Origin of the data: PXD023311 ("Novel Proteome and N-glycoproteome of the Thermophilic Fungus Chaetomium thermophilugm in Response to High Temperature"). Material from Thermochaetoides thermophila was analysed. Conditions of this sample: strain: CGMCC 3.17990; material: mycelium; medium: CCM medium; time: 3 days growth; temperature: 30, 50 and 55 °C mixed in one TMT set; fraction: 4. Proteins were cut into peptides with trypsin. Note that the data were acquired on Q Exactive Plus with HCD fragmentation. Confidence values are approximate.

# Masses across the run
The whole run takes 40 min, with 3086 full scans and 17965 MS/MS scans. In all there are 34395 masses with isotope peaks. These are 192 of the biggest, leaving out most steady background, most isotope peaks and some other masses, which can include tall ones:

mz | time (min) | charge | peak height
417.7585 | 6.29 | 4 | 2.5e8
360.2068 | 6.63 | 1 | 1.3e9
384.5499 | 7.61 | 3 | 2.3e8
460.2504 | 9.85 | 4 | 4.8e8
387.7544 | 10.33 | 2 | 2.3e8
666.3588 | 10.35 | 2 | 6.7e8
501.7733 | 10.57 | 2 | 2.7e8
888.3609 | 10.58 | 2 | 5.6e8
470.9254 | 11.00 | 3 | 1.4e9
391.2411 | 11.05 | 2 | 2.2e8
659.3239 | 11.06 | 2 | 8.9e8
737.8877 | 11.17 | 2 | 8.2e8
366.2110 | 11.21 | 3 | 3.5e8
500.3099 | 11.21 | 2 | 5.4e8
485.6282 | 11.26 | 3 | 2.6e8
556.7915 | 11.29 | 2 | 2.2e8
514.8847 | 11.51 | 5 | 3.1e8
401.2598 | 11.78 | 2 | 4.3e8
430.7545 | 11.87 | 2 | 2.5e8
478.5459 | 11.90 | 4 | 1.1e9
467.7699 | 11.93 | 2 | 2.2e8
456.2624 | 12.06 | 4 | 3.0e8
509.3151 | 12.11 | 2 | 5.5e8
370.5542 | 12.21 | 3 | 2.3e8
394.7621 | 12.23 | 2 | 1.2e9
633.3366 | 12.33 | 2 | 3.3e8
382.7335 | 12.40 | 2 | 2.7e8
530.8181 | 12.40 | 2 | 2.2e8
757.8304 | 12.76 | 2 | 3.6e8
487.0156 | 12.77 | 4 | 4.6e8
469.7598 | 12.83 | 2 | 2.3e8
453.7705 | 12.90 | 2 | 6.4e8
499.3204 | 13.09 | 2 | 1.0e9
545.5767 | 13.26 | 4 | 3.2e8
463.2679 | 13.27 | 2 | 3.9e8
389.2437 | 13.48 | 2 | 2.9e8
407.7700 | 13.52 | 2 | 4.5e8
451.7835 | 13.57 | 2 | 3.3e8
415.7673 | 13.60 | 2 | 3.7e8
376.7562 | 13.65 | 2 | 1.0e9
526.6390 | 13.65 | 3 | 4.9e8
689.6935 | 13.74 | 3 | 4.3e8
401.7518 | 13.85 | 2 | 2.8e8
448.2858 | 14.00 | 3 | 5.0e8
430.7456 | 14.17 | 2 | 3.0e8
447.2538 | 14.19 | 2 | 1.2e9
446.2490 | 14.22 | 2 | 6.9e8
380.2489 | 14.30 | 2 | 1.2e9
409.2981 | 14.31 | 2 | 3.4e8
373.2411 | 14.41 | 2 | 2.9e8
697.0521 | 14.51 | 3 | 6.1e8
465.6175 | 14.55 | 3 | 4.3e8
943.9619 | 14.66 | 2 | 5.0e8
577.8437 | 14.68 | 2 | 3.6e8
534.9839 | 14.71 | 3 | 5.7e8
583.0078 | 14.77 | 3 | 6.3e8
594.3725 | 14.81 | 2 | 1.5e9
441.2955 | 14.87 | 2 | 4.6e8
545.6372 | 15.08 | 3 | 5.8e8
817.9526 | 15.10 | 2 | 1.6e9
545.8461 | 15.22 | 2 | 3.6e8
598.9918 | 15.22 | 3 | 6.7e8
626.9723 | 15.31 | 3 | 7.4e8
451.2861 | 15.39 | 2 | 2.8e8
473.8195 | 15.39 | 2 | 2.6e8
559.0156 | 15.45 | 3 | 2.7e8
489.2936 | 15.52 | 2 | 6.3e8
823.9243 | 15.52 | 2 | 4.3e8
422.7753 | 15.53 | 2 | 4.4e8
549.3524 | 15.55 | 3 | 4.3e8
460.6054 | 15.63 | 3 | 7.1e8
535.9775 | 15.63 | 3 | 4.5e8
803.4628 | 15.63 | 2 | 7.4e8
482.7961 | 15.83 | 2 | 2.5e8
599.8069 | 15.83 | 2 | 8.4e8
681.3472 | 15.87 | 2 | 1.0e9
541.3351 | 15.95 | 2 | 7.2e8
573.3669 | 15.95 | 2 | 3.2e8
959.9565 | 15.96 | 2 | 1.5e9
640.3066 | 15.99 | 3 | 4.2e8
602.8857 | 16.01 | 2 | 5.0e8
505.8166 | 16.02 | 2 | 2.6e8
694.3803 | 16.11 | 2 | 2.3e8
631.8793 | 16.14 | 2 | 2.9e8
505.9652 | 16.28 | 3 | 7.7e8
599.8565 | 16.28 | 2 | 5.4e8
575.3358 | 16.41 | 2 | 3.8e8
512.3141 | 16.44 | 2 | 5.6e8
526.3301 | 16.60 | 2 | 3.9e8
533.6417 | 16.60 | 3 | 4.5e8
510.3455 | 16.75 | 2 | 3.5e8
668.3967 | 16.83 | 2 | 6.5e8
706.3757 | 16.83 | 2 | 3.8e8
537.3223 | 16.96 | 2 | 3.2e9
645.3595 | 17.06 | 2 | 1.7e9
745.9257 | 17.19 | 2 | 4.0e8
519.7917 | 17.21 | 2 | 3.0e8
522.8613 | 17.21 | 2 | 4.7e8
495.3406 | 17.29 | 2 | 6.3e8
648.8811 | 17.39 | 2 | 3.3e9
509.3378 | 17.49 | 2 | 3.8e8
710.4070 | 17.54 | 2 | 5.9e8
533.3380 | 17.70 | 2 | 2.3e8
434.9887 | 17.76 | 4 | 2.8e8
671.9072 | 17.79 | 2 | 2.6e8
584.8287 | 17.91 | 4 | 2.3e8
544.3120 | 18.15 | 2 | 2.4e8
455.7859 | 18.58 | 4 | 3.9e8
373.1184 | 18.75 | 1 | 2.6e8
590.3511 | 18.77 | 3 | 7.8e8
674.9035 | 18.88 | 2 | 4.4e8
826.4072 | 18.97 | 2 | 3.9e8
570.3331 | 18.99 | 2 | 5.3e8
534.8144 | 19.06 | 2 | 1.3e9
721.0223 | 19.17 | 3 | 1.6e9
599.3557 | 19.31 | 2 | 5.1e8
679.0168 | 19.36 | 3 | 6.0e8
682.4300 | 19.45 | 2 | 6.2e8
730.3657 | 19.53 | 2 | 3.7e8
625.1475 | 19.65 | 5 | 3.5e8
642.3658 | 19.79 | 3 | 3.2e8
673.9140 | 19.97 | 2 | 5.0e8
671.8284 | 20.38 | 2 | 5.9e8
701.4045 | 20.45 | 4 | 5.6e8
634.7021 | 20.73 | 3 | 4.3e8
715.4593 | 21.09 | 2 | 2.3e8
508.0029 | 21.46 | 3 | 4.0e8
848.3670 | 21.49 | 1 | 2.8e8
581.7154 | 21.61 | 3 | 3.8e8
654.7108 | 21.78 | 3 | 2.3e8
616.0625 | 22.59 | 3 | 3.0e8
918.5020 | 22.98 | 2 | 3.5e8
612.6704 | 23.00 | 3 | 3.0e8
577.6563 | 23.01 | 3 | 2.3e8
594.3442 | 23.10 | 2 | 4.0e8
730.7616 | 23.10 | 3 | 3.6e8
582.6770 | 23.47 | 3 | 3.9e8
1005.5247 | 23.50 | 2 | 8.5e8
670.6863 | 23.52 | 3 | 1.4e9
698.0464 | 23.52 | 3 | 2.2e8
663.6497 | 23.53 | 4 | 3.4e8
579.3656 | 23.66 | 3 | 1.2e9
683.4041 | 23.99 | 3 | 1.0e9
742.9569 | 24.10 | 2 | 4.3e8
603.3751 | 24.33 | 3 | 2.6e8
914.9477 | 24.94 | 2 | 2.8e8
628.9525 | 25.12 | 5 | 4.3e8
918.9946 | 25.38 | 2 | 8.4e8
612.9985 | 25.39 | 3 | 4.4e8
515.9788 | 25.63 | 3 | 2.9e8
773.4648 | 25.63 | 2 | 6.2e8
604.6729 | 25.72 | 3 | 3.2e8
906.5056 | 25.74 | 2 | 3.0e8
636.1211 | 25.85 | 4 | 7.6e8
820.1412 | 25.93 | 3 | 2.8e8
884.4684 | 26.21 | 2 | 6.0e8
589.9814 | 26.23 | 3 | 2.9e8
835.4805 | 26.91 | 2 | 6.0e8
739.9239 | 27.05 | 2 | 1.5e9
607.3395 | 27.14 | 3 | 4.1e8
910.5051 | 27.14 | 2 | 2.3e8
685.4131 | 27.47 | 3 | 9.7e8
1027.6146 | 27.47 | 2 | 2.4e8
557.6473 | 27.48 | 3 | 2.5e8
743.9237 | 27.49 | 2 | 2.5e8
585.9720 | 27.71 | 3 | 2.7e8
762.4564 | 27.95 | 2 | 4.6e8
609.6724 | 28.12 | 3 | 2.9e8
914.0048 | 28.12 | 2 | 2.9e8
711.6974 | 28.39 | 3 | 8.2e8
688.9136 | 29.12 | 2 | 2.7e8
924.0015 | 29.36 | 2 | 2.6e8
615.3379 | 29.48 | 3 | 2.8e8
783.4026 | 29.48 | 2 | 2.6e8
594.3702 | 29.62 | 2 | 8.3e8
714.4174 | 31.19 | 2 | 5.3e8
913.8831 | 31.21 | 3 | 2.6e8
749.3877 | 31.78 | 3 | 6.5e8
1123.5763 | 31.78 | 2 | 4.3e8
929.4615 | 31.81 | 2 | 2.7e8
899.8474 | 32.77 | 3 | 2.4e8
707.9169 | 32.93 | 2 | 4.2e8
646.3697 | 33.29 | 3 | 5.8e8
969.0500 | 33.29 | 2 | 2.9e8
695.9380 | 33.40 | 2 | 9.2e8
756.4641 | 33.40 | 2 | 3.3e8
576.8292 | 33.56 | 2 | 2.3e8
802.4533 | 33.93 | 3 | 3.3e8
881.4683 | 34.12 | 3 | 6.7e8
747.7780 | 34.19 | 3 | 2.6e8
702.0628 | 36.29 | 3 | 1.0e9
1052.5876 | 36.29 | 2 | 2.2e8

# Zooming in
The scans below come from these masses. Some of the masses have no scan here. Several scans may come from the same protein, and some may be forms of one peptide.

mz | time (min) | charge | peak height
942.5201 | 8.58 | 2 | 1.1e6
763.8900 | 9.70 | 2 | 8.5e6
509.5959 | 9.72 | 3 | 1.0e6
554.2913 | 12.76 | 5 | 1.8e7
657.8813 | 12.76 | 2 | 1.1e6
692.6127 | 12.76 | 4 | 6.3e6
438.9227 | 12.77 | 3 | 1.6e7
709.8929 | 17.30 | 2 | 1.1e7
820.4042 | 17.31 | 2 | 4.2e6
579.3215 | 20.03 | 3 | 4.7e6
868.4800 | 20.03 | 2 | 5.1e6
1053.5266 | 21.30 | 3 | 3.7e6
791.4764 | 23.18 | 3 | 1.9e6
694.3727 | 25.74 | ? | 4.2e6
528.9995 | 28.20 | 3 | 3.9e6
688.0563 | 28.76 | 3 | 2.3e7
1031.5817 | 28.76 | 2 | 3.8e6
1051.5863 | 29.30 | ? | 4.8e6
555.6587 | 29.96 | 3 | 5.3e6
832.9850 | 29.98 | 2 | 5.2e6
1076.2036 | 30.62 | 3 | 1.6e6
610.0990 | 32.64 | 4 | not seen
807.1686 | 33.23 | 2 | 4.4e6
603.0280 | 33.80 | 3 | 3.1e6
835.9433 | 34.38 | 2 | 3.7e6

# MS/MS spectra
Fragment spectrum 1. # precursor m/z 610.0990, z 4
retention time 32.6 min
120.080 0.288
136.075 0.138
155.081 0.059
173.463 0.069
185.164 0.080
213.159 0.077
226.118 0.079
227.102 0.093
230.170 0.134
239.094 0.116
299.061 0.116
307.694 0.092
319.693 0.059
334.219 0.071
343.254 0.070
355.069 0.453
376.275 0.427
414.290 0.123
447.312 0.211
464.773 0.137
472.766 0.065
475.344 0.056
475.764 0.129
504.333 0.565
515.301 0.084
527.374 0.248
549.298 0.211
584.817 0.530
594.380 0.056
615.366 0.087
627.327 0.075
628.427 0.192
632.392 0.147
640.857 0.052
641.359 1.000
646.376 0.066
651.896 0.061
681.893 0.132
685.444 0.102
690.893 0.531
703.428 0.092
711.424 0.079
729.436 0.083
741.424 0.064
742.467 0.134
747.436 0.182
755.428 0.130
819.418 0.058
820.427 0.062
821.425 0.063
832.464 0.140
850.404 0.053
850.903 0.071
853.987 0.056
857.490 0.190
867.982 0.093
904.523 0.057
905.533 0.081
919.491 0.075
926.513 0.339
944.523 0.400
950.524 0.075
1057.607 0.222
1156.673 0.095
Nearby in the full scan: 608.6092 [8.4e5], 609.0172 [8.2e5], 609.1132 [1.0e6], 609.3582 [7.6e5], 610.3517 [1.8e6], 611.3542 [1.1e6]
Hits: unassigned

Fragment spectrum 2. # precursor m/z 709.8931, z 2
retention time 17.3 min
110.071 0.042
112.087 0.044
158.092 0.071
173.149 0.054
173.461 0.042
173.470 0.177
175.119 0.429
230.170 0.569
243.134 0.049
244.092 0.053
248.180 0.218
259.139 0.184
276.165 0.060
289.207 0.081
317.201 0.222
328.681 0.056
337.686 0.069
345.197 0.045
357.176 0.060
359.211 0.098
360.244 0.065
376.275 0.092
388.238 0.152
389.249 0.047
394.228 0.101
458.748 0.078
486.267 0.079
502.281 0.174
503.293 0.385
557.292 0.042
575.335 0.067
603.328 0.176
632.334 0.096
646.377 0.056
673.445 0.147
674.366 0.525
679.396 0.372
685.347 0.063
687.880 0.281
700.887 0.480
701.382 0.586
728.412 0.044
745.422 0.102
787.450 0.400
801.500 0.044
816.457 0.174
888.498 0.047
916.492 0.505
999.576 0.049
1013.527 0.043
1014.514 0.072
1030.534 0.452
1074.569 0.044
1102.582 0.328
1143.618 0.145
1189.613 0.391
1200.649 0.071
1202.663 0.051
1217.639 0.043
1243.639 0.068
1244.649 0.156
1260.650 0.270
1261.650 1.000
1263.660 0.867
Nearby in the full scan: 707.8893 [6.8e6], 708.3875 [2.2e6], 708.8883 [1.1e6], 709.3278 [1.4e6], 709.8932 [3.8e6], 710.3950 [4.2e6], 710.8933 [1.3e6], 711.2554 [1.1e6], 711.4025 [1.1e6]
Hits: {"(+229.16)-SANTALENITR": "very strong"}
Interpreted peaks:
175.119	y1
276.165	y2
389.249	y3
503.293	y4
632.334	y5
745.422	y6
816.457	y7
1102.582	y10
317.201	b1
388.238	b2
502.281	b3
603.328	b4
674.366	b5
787.450	b6
916.492	b7
1030.534	b8
1143.618	b9
158.092	y1-NH3
259.139	y2-NH3
486.267	y4-NH3
1014.514	y9-NH3
289.207	a1
360.244	a2
575.335	a4
888.498	a7
700.887	parent-H2O(2+)
701.382	parent-NH3(2+)
243.134	int LE
244.092	int EN
357.176	int LEN
112.087	immonium R-NH3
230.170	whole tag

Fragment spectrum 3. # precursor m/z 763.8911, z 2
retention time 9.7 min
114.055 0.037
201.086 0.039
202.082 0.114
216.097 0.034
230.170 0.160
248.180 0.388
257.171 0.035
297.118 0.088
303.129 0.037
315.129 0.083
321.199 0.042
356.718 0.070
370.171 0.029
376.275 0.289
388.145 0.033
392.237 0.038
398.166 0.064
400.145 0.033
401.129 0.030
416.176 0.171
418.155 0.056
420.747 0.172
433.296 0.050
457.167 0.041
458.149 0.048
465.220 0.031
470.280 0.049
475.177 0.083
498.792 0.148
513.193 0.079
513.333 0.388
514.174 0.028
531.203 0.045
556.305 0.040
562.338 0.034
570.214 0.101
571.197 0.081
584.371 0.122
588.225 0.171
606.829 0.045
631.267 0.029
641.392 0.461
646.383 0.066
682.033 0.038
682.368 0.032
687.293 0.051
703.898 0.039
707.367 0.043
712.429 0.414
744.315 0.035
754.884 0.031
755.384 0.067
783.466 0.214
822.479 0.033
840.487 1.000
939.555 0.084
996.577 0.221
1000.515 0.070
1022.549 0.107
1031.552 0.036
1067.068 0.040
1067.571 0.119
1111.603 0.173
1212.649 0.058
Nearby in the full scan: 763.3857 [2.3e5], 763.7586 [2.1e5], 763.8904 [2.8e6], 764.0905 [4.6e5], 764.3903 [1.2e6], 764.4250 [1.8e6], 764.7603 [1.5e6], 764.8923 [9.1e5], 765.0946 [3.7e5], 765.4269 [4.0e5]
Hits: {"(+42.01)-ASNTDGVGAAGAHK(+229.16)": "very strong"}
Interpreted peaks:
376.275	y1
513.333	y2
584.371	y3
641.392	y4
712.429	y5
783.466	y6
840.487	y7
420.747	y7(2+)
939.555	y8
470.280	y8(2+)
996.577	y9
498.792	y9(2+)
1111.603	y10
556.305	y10(2+)
1212.649	y11
606.829	y11(2+)
707.367	y13(2+)
114.055	b1
201.086	b2
315.129	b3
416.176	b4
531.203	b5
588.225	b6
687.293	b7
744.315	b8
297.118	b3-H2O
398.166	b4-H2O
513.193	b5-H2O
514.174	b5-NH3
570.214	b6-H2O
571.197	b6-NH3
754.884	parent-H2O(2+)
755.384	parent-NH3(2+)
202.082	int SN
216.097	int NT
303.129	int SNT
388.145	int NTDG
418.155	int SNTD
230.170	whole tag

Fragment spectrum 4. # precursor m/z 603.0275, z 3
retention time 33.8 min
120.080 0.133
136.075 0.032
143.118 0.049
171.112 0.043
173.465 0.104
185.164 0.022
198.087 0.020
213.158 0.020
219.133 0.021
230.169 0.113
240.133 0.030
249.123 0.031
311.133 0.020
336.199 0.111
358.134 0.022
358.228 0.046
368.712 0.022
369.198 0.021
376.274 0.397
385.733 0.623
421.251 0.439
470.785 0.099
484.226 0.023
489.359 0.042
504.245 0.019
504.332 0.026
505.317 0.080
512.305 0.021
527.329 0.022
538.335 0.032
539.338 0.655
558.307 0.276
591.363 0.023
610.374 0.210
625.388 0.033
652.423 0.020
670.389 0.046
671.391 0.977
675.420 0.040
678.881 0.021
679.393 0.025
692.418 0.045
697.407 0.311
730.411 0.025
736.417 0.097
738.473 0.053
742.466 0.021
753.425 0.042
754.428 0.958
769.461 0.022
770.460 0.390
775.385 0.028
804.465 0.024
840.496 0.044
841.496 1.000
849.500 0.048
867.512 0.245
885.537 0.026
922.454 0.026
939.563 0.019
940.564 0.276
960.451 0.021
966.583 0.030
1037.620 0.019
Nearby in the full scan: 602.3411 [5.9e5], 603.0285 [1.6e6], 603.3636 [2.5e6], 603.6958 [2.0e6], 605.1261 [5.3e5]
Hits: {"(+229.16)-AAADLVAVLGSAYK(+229.16)": "very strong"}
Interpreted peaks:
376.274	y1
539.338	y2
610.374	y3
697.407	y4
754.428	y5
867.512	y6
966.583	y7
1037.620	y8
625.388	y10(2+)
558.307	b4
671.391	b5
770.460	b6
841.496	b7
940.564	b8
679.393	y4-H2O
736.417	y5-H2O
368.712	y5-H2O(2+)
849.500	y6-H2O
742.466	a6
143.118	int VA-CO
171.112	int VA
185.164	int LV-CO
213.158	int LV
136.075	immonium Y
230.169	whole tag
Probably mixed in: (+229.16)-QPIGLFINNEFVEGIEK(+229.16), 4+, precursor 602.09. Ions: y2 505.317, y4 675.420, b5 738.473, y5 804.465, b6 885.537

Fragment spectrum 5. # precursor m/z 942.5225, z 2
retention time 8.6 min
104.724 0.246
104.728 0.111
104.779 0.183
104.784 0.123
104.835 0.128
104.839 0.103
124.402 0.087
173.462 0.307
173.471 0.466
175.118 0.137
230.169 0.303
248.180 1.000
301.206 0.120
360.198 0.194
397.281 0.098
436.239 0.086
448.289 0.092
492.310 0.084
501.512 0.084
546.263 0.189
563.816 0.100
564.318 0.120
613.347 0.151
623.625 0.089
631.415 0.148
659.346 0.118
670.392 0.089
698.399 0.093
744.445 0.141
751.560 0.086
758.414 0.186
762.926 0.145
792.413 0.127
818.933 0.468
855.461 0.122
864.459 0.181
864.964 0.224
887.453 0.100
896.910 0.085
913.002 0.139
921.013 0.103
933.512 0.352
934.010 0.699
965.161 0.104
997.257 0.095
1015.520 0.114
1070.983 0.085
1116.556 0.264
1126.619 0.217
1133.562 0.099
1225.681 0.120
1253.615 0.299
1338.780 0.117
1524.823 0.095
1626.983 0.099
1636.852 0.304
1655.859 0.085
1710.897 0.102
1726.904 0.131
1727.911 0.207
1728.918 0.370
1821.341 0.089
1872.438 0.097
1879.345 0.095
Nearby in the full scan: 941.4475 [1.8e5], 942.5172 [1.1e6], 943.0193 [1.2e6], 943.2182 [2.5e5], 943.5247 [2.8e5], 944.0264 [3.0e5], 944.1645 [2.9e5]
Hits: no peptide assigned

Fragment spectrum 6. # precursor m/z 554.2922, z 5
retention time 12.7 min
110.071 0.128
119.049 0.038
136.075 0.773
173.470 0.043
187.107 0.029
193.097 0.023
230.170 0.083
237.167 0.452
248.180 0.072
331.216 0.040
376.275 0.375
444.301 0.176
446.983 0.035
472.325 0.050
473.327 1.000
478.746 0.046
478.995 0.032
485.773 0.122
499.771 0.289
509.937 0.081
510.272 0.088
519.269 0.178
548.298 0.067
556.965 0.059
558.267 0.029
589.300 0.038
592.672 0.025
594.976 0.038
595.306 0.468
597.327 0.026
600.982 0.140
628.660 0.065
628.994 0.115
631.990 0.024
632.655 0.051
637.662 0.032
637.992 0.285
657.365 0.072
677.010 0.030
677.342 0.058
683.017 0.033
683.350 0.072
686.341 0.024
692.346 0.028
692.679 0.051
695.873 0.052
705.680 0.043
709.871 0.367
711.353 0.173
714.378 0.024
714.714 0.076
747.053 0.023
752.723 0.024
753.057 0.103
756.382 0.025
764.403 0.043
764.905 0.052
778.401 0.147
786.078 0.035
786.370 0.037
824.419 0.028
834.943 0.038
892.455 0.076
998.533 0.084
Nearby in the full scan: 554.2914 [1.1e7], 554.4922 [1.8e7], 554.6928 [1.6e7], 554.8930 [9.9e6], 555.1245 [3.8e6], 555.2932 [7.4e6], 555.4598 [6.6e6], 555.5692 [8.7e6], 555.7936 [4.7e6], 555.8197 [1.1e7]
Hits: {"(+229.16)-YQRPSHPPPEHLDQYGYPK(+229.16)": "very strong"}
Interpreted peaks:
376.275	y1
473.327	y2
237.167	y2(2+)
998.533	b6
499.771	b6(2+)
548.298	b7(2+)
709.871	b10(2+)
778.401	b11(2+)
519.269	b11(3+)
834.943	b12(2+)
556.965	b12(3+)
892.455	b13(2+)
595.306	b13(3+)
637.992	b14(3+)
692.346	b15(3+)
711.353	b16(3+)
558.267	int PPPEH
110.071	immonium H
136.075	immonium Y
230.170	whole tag
692.679	b15(3+) M+1

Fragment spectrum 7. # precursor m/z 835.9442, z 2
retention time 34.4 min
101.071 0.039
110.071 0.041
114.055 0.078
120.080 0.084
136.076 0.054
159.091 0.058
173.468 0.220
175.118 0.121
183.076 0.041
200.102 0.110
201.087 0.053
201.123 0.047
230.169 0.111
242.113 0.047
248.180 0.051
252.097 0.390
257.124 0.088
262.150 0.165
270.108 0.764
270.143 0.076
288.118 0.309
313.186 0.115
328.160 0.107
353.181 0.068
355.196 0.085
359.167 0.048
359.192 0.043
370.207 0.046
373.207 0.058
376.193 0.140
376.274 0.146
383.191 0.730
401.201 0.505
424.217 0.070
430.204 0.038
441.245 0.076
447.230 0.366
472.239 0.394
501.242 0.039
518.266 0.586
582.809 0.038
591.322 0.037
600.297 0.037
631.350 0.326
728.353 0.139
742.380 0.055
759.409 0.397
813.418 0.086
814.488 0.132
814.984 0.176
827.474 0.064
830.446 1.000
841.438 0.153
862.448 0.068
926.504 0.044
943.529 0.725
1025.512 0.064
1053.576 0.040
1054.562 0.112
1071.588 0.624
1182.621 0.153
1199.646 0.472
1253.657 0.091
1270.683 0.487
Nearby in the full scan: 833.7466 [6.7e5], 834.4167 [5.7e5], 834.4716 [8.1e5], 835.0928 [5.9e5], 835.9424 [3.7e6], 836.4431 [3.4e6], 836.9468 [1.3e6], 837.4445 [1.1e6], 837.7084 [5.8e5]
Hits: {"(+42.01)-ASSLAQQLAQIAANSR": "very strong"}
Interpreted peaks:
175.118	y1
262.150	y2
376.193	y3
447.230	y4
518.266	y5
631.350	y6
759.409	y7
830.446	y8
943.529	y9
1071.588	y10
1199.646	y11
1270.683	y12
114.055	b1
201.087	b2
288.118	b3
401.201	b4
472.239	b5
600.297	b6
728.353	b7
841.438	b8
359.167	y3-NH3
430.204	y4-NH3
501.242	y5-NH3
742.380	y7-NH3
813.418	y8-NH3
926.504	y9-NH3
1053.576	y10-H2O
1054.562	y10-NH3
1182.621	y11-NH3
591.322	y11-H2O(2+)
1253.657	y12-NH3
183.076	b2-H2O
270.108	b3-H2O
383.191	b4-H2O
373.207	a4
200.102	int AQ
201.123	int SL
257.124	int QQ
313.186	int LAQ
328.160	int AQQ
359.192	int SSLA
370.207	int QQL
441.245	int LAQQ
101.071	immonium Q

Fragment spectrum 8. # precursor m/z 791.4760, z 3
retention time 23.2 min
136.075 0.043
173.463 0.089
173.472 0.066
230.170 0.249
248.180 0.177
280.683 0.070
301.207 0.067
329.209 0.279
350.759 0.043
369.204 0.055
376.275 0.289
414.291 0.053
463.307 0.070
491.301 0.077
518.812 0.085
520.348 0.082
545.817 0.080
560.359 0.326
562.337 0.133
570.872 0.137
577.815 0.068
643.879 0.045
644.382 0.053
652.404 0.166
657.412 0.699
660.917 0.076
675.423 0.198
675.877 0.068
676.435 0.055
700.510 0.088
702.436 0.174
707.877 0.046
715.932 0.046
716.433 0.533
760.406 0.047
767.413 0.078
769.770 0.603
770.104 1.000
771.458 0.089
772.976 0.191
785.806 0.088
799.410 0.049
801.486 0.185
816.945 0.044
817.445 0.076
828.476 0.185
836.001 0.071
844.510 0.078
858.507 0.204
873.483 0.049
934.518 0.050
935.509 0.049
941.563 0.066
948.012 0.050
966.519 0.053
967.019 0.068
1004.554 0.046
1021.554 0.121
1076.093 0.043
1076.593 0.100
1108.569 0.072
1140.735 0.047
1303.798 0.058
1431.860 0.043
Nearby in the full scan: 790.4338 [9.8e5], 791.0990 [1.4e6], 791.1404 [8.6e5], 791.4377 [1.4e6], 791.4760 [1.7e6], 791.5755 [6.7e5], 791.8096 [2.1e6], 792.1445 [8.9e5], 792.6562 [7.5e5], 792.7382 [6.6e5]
Hits: {"(+229.16)-LK(+229.16)PLETYQLGNPPSK(+229.16)": "very strong"}
Interpreted peaks:
376.275	y1
463.307	y2
560.359	y3
280.683	y3(2+)
657.412	y4
329.209	y4(2+)
771.458	y5
828.476	y6
941.563	y7
700.510	b2
350.759	b2(2+)
520.348	b5(2+)
1140.735	b6
570.872	b6(2+)
1303.798	b7
652.404	b7(2+)
1431.860	b8
716.433	b8(2+)
772.976	b9(2+)
801.486	b10(2+)
858.507	b11(2+)
785.806	parent-NH3(3+)
136.075	immonium Y
230.170	whole tag

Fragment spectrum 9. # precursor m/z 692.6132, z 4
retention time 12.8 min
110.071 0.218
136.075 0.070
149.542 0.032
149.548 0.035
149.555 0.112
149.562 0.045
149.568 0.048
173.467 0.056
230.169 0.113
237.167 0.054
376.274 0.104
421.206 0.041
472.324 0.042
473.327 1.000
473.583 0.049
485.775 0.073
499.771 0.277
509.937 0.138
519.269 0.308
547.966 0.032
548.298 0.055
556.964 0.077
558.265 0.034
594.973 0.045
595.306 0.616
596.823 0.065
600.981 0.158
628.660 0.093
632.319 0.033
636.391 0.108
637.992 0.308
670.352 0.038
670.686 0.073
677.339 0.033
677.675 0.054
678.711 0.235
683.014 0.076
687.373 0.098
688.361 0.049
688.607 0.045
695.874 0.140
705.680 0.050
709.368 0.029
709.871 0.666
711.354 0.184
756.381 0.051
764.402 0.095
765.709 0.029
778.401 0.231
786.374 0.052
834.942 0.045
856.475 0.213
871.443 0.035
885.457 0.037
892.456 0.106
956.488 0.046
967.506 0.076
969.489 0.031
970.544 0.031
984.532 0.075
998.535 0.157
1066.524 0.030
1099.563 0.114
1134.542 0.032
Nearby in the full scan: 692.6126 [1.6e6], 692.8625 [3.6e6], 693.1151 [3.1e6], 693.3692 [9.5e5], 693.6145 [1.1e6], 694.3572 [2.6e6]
Same neutral mass as scan 6, at another charge and at about the same time. Shared peaks include that scan's b12(3+), b13(2+), b13(3+), b14(3+), b16(3+), y1, y2 and y2(2+).
Hits: {"(+229.16)-YQRPSHPPPEHLDQYGYPK(+229.16)": "very strong"}
Interpreted peaks:
376.274	y1
473.327	y2
237.167	y2(2+)
636.391	y3
856.475	y5
984.532	y6
1099.563	y7
885.457	y13(2+)
998.535	b6
499.771	b6(2+)
548.298	b7(2+)
596.823	b8(2+)
709.871	b10(2+)
473.583	b10(3+)
778.401	b11(2+)
519.269	b11(3+)
834.942	b12(2+)
556.964	b12(3+)
892.456	b13(2+)
595.306	b13(3+)
956.488	b14(2+)
637.992	b14(3+)
1066.524	b16(2+)
711.354	b16(3+)
765.709	b17(3+)
967.506	y6-NH3
970.544	a6
688.361	parent-NH3(4+)
421.206	int PPPE
558.265	int PPPEH
110.071	immonium H
136.075	immonium Y
230.169	whole tag
688.607	parent-NH3(4+) M+1

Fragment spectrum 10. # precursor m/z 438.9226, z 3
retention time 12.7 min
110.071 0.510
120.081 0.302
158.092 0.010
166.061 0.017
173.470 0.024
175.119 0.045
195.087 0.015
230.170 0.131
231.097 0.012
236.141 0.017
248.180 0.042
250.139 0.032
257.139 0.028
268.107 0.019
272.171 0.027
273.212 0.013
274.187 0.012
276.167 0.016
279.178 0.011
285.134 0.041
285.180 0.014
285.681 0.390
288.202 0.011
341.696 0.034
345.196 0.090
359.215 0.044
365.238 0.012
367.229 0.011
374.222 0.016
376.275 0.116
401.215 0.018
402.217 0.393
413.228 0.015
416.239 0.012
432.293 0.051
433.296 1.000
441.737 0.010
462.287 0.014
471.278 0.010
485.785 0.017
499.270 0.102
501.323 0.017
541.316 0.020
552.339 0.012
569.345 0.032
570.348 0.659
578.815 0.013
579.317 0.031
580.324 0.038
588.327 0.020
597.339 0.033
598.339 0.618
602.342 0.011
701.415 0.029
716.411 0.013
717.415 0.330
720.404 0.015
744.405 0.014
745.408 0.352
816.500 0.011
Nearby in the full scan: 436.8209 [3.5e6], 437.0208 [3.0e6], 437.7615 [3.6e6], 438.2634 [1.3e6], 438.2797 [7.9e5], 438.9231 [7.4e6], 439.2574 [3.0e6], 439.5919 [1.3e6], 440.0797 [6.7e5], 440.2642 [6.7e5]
Hits: {"(+229.16)-DGPVFHGK(+229.16)": "very strong"}
Interpreted peaks:
376.275	y1
433.296	y2
285.681	y3(2+)
359.215	y4(2+)
485.785	y7(2+)
345.196	b1
402.217	b2
499.270	b3
598.339	b4
745.408	b5
441.737	b6(2+)
580.324	b4-H2O
374.222	a2
471.278	a3
717.415	a5
195.087	int HG
257.139	int FH-CO
285.134	int FH
401.215	int GPVF
110.071	immonium H
120.081	immonium F
230.170	whole tag

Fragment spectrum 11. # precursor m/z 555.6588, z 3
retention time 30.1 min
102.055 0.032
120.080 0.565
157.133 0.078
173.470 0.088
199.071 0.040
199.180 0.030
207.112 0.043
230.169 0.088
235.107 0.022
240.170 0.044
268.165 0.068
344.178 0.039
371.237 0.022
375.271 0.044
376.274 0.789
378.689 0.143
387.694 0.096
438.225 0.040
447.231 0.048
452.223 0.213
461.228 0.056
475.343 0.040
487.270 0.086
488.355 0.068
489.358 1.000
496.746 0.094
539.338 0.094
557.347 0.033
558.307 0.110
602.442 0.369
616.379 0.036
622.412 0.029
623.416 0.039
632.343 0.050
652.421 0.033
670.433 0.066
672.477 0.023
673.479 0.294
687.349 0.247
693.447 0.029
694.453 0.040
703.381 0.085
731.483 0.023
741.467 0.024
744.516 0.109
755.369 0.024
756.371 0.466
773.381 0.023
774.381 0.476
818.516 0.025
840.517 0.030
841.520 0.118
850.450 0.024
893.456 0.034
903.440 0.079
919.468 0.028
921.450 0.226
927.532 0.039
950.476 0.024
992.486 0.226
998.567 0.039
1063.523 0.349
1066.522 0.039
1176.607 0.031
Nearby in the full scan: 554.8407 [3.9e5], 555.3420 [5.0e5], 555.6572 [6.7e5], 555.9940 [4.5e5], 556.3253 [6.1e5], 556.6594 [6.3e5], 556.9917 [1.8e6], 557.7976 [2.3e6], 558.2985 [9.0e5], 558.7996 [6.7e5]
Hits: {"(+229.16)-EQAESFAALLK(+229.16)": "very strong"}
Interpreted peaks:
376.274	y1
489.358	y2
602.442	y3
673.479	y4
744.516	y5
487.270	b2
558.307	b3
687.349	b4
774.381	b5
921.450	b6
992.486	b7
1063.523	b8
1176.607	b9
756.371	b5-H2O
903.440	b6-H2O
893.456	a6
207.112	int SF-CO
235.107	int SF
102.055	immonium E
120.080	immonium F
230.169	whole tag

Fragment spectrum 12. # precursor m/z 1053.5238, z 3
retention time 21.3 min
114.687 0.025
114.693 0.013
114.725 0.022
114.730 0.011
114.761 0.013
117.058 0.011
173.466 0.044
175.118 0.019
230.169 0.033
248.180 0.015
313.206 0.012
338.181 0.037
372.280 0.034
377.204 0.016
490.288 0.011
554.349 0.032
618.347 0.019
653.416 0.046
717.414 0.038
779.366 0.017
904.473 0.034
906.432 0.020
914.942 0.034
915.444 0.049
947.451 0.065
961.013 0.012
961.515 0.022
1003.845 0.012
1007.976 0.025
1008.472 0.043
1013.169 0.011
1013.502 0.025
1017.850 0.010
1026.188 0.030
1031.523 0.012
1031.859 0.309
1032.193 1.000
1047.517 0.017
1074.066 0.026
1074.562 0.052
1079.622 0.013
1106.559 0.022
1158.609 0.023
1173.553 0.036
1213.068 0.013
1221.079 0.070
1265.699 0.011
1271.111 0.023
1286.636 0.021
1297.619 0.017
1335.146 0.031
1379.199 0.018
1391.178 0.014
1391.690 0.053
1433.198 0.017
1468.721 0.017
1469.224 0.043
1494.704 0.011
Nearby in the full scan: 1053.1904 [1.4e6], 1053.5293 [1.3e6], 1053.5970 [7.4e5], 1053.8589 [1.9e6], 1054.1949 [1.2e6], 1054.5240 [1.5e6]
Hits: {"(+229.16)-M(+15.99)IQVPLSEGEQREELPEPAPSQEYR isolated at M+1": "very strong"}
Interpreted peaks:
175.118	y1
338.181	y2
779.366	y6
947.451	y8
1173.553	y10
1286.636	y11
914.942	y15(2+)
1007.976	y17(2+)
1221.079	y21(2+)
1391.178	y24(2+)
377.204	b1
490.288	b2
618.347	b3
717.414	b4
906.432	y15-NH3(2+)
554.349	b3-CH4SO
653.416	b4-CH4SO
1079.622	b8-CH4SO
1265.699	b10-CH4SO
1031.859	parent-CH4SO(3+)
1047.517	parent-NH3(3+)
230.169	whole tag
915.444	y15(2+) M+1
1008.472	y17(2+) M+1
1032.193	parent-CH4SO(3+) M+1
1391.690	y24(2+) M+1

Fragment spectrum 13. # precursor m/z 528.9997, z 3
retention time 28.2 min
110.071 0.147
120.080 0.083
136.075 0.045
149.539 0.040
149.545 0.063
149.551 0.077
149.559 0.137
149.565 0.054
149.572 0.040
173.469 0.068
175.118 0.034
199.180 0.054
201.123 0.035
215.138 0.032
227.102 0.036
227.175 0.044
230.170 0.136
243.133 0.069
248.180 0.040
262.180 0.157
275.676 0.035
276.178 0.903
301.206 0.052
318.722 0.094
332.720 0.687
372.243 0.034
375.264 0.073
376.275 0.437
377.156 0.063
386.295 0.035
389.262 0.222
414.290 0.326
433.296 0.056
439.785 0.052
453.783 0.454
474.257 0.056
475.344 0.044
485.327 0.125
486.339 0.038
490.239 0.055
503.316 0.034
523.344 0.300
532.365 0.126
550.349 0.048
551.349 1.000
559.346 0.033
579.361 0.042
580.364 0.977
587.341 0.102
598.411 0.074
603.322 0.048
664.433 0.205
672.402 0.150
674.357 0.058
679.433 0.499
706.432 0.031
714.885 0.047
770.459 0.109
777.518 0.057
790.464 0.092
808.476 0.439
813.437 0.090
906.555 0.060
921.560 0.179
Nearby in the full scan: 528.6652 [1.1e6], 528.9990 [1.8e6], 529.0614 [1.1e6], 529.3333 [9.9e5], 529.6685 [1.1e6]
Hits: {"(+229.16)-ALHLLEVGFK(+229.16)": "very strong"}
Interpreted peaks:
376.275	y1
523.344	y2
580.364	y3
679.433	y4
808.476	y5
921.560	y6
301.206	b1
414.290	b2
551.349	b3
276.178	b3(2+)
664.433	b4
332.720	b4(2+)
777.518	b5
389.262	b5(2+)
906.555	b6
453.783	b6(2+)
503.316	b7(2+)
790.464	y5-H2O
386.295	a2
199.180	int LL-CO
215.138	int LE-CO
227.175	int LL
243.133	int LE
110.071	immonium H
120.080	immonium F
230.170	whole tag

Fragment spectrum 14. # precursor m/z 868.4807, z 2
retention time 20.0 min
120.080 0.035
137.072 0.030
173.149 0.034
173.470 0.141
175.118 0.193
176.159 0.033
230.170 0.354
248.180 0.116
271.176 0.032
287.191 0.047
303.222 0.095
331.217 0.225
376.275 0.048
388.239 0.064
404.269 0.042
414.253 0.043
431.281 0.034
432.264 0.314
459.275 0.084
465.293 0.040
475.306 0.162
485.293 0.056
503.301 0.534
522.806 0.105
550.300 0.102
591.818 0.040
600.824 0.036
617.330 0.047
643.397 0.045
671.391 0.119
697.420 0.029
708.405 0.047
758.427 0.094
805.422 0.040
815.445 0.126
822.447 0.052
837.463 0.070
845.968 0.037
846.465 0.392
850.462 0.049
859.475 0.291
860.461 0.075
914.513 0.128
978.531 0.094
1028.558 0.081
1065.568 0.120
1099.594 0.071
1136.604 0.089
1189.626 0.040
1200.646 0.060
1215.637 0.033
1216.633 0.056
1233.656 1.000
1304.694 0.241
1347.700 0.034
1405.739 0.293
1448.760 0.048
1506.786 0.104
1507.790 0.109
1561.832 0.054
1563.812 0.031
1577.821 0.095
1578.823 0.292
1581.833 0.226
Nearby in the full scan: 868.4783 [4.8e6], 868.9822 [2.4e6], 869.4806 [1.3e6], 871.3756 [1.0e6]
Hits: {"(+229.16)-TTAPASGVNATFTIR": "very strong"}
Interpreted peaks:
175.118	y1
708.405	y6
822.447	y7
978.531	y9
1065.568	y10
1136.604	y11
1233.656	y12
617.330	y12(2+)
1304.694	y13
1405.739	y14
331.217	b1
432.264	b2
503.301	b3
671.391	b5
758.427	b6
815.445	b7
914.513	b8
1028.558	b9
1099.594	b10
1200.646	b11
1347.700	b12
1448.760	b13
1561.832	b14
271.176	y2-NH3
805.422	y7-NH3
1215.637	y12-H2O
1216.633	y12-NH3
414.253	b2-H2O
485.293	b3-H2O
303.222	a1
404.269	a2
475.306	a3
643.397	a5
859.475	parent-H2O(2+)
120.080	immonium F
230.170	whole tag

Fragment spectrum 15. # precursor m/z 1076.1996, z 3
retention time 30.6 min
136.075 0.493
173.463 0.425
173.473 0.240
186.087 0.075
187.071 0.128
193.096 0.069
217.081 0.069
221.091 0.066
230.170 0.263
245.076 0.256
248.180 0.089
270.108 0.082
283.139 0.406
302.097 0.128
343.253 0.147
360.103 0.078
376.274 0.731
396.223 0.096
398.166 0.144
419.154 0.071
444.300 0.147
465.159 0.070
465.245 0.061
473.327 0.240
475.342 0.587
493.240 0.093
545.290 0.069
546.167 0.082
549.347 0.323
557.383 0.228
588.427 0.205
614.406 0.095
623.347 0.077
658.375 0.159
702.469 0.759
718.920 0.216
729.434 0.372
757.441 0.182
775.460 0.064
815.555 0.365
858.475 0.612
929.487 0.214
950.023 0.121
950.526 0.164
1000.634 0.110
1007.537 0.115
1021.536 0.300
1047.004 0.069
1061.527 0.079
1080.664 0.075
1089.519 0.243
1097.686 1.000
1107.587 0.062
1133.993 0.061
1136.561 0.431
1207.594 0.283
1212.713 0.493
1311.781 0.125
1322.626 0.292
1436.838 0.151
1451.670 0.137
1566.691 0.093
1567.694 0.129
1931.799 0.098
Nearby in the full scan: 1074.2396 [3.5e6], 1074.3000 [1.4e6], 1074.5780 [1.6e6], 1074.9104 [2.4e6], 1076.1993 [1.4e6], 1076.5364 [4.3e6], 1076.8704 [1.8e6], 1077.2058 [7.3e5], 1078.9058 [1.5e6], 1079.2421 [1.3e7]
Hits: {"(+229.16)-ITIGDEYDADEDEGYVDPGQINLVK(+229.16)": "very strong"}
Interpreted peaks:
376.274	y1
475.342	y2
588.427	y3
702.469	y4
815.555	y5
1000.634	y7
1097.686	y8
549.347	y8(2+)
1212.713	y9
1311.781	y10
343.253	b1
444.300	b2
557.383	b3
614.406	b4
729.434	b5
858.475	b6
1021.536	b7
1136.561	b8
1207.594	b9
1322.626	b10
1451.670	b11
1566.691	b12
1080.664	y8-NH3
186.087	int GQ
187.071	int DA
193.096	int GY-CO
217.081	int DE-CO
221.091	int GY
245.076	int DE
270.108	int DPG
283.139	int PGQ
302.097	int GDE
360.103	int DED
396.223	int PGQI
398.166	int DPGQ
465.159	int GDEY
623.347	int PGQINL
136.075	immonium Y
230.170	whole tag
1567.694	b12 M+1

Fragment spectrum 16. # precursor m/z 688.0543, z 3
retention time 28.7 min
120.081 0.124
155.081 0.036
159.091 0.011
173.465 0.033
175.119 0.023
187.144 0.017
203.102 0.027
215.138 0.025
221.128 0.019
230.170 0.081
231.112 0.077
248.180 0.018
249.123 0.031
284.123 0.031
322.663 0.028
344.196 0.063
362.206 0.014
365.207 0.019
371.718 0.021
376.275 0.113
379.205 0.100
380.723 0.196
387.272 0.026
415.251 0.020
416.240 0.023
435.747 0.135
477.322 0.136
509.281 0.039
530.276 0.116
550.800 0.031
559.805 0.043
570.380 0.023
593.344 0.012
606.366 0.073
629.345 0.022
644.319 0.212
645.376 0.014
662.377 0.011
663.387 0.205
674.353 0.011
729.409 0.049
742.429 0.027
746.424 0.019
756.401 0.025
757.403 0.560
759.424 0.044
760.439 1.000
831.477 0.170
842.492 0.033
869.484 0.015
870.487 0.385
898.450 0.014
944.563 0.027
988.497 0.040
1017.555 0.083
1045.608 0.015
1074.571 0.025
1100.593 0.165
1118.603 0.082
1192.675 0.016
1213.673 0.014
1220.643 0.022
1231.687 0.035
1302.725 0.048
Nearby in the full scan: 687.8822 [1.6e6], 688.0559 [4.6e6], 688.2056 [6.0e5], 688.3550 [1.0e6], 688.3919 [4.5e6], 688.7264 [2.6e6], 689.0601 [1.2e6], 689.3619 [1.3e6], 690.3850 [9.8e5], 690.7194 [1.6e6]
Hits: {"(+229.16)-GQN(+0.98)NLIFTLAPGETK(+229.16)": "strong"}
Interpreted peaks:
376.275	y1
477.322	y2
606.366	y3
663.387	y4
760.439	y5
380.723	y5(2+)
831.477	y6
416.240	y6(2+)
944.563	y7
1045.608	y8
1192.675	y9
415.251	b2
530.276	b3
644.319	b4
757.403	b5
870.487	b6
1017.555	b7
1118.603	b8
1231.687	b9
1302.725	b10
645.376	y4-H2O
742.429	y5-H2O
371.718	y5-H2O(2+)
1100.593	b8-H2O
1213.673	b9-H2O
729.409	a5
842.492	a6
155.081	int PG
187.144	int TL-CO
215.138	int TL
221.128	int FT-CO
231.112	int FT-H2O
249.123	int FT
284.123	int PGE
344.196	int IFT-H2O
362.206	int IFT
120.081	immonium F
230.170	whole tag

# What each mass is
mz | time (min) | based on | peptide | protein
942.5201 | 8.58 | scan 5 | not assigned | -
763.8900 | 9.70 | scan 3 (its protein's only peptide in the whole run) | (+42.01)-ASNTDGVGAAGAHK(+229.16) | Uncharacterized protein (G0SEB4) (rests on one peptide)
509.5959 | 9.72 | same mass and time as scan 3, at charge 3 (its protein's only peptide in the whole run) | (+42.01)-ASNTDGVGAAGAHK(+229.16) | Uncharacterized protein (G0SEB4) (rests on one peptide)
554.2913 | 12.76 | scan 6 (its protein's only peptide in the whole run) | (+229.16)-YQRPSHPPPEHLDQYGYPK(+229.16) | Peptidase C14 caspase domain-containing protein (G0SI51) (rests on one peptide)
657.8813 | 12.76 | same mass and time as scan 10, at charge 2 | (+229.16)-DGPVFHGK(+229.16) | Carbamoyl phosphate synthase arginine-specific small chain (G0S6C8)
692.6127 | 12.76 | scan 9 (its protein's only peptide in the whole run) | (+229.16)-YQRPSHPPPEHLDQYGYPK(+229.16) | Peptidase C14 caspase domain-containing protein (G0SI51) (rests on one peptide)
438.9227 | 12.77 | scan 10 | (+229.16)-DGPVFHGK(+229.16) | Carbamoyl phosphate synthase arginine-specific small chain (G0S6C8)
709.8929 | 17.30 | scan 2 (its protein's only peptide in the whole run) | (+229.16)-SANTALENITR | mRNA 3'-end-processing protein RNA14 (G0S2D8) (rests on one peptide)
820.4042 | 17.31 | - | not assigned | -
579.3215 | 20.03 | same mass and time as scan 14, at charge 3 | (+229.16)-TTAPASGVNATFTIR | Carbamoyl phosphate synthase arginine-specific small chain (G0S6C8)
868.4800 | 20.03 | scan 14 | (+229.16)-TTAPASGVNATFTIR | Carbamoyl phosphate synthase arginine-specific small chain (G0S6C8)
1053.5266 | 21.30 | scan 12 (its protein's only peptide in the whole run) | (+229.16)-M(+15.99)IQVPLSEGEQREELPEPAPSQEYR isolated at M+1 | CCR4-Not complex 3'-5'-exoribonuclease subunit Ccr4 (G0SH31) (rests on one peptide)
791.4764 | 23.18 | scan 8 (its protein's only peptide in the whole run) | (+229.16)-LK(+229.16)PLETYQLGNPPSK(+229.16) | Uncharacterized protein (G0S9R2) (rests on one peptide)
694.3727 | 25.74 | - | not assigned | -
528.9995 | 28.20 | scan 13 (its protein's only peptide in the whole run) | (+229.16)-ALHLLEVGFK(+229.16) | Conserved oligomeric Golgi complex subunit 3 (G0S277) (rests on one peptide)
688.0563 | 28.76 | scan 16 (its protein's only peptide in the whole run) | (+229.16)-GQN(+0.98)NLIFTLAPGETK(+229.16) | Allergen Asp f 4 (G0SC22) (rests on one peptide)
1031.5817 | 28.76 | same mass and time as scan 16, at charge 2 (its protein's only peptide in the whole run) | (+229.16)-GQN(+0.98)NLIFTLAPGETK(+229.16) | Allergen Asp f 4 (G0SC22) (rests on one peptide)
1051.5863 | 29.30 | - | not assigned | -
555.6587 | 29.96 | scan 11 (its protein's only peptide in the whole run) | (+229.16)-EQAESFAALLK(+229.16) | Uncharacterized protein (G0S9Z7) (rests on one peptide)
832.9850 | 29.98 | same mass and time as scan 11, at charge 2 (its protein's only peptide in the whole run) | (+229.16)-EQAESFAALLK(+229.16) | Uncharacterized protein (G0S9Z7) (rests on one peptide)
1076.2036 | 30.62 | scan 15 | (+229.16)-ITIGDEYDADEDEGYVDPGQINLVK(+229.16) | Carbamoyl phosphate synthase arginine-specific small chain (G0S6C8)
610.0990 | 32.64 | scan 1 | not assigned | -
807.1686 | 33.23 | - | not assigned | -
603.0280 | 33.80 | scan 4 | (+229.16)-AAADLVAVLGSAYK(+229.16) | U3 small nucleolar RNA-associated protein 10 (G0S5L1)
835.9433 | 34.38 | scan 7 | (+42.01)-ASSLAQQLAQIAANSR | U3 small nucleolar RNA-associated protein 10 (G0S5L1)

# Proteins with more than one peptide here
- Scans 4 and 7: 2 peptides of U3 small nucleolar RNA-associated protein 10 (CTHT_0024640, G0S5L1, Chaetomium thermophilum). These scans cover residues 2-17 and 610-623 of its 1802 residues.
- Scans 10, 14 and 15: 3 peptides of Carbamoyl phosphate synthase arginine-specific small chain (CTHT_0034460, G0S6C8, Chaetomium thermophilum). These scans cover residues 47-69 and 192-216 of its 454 residues.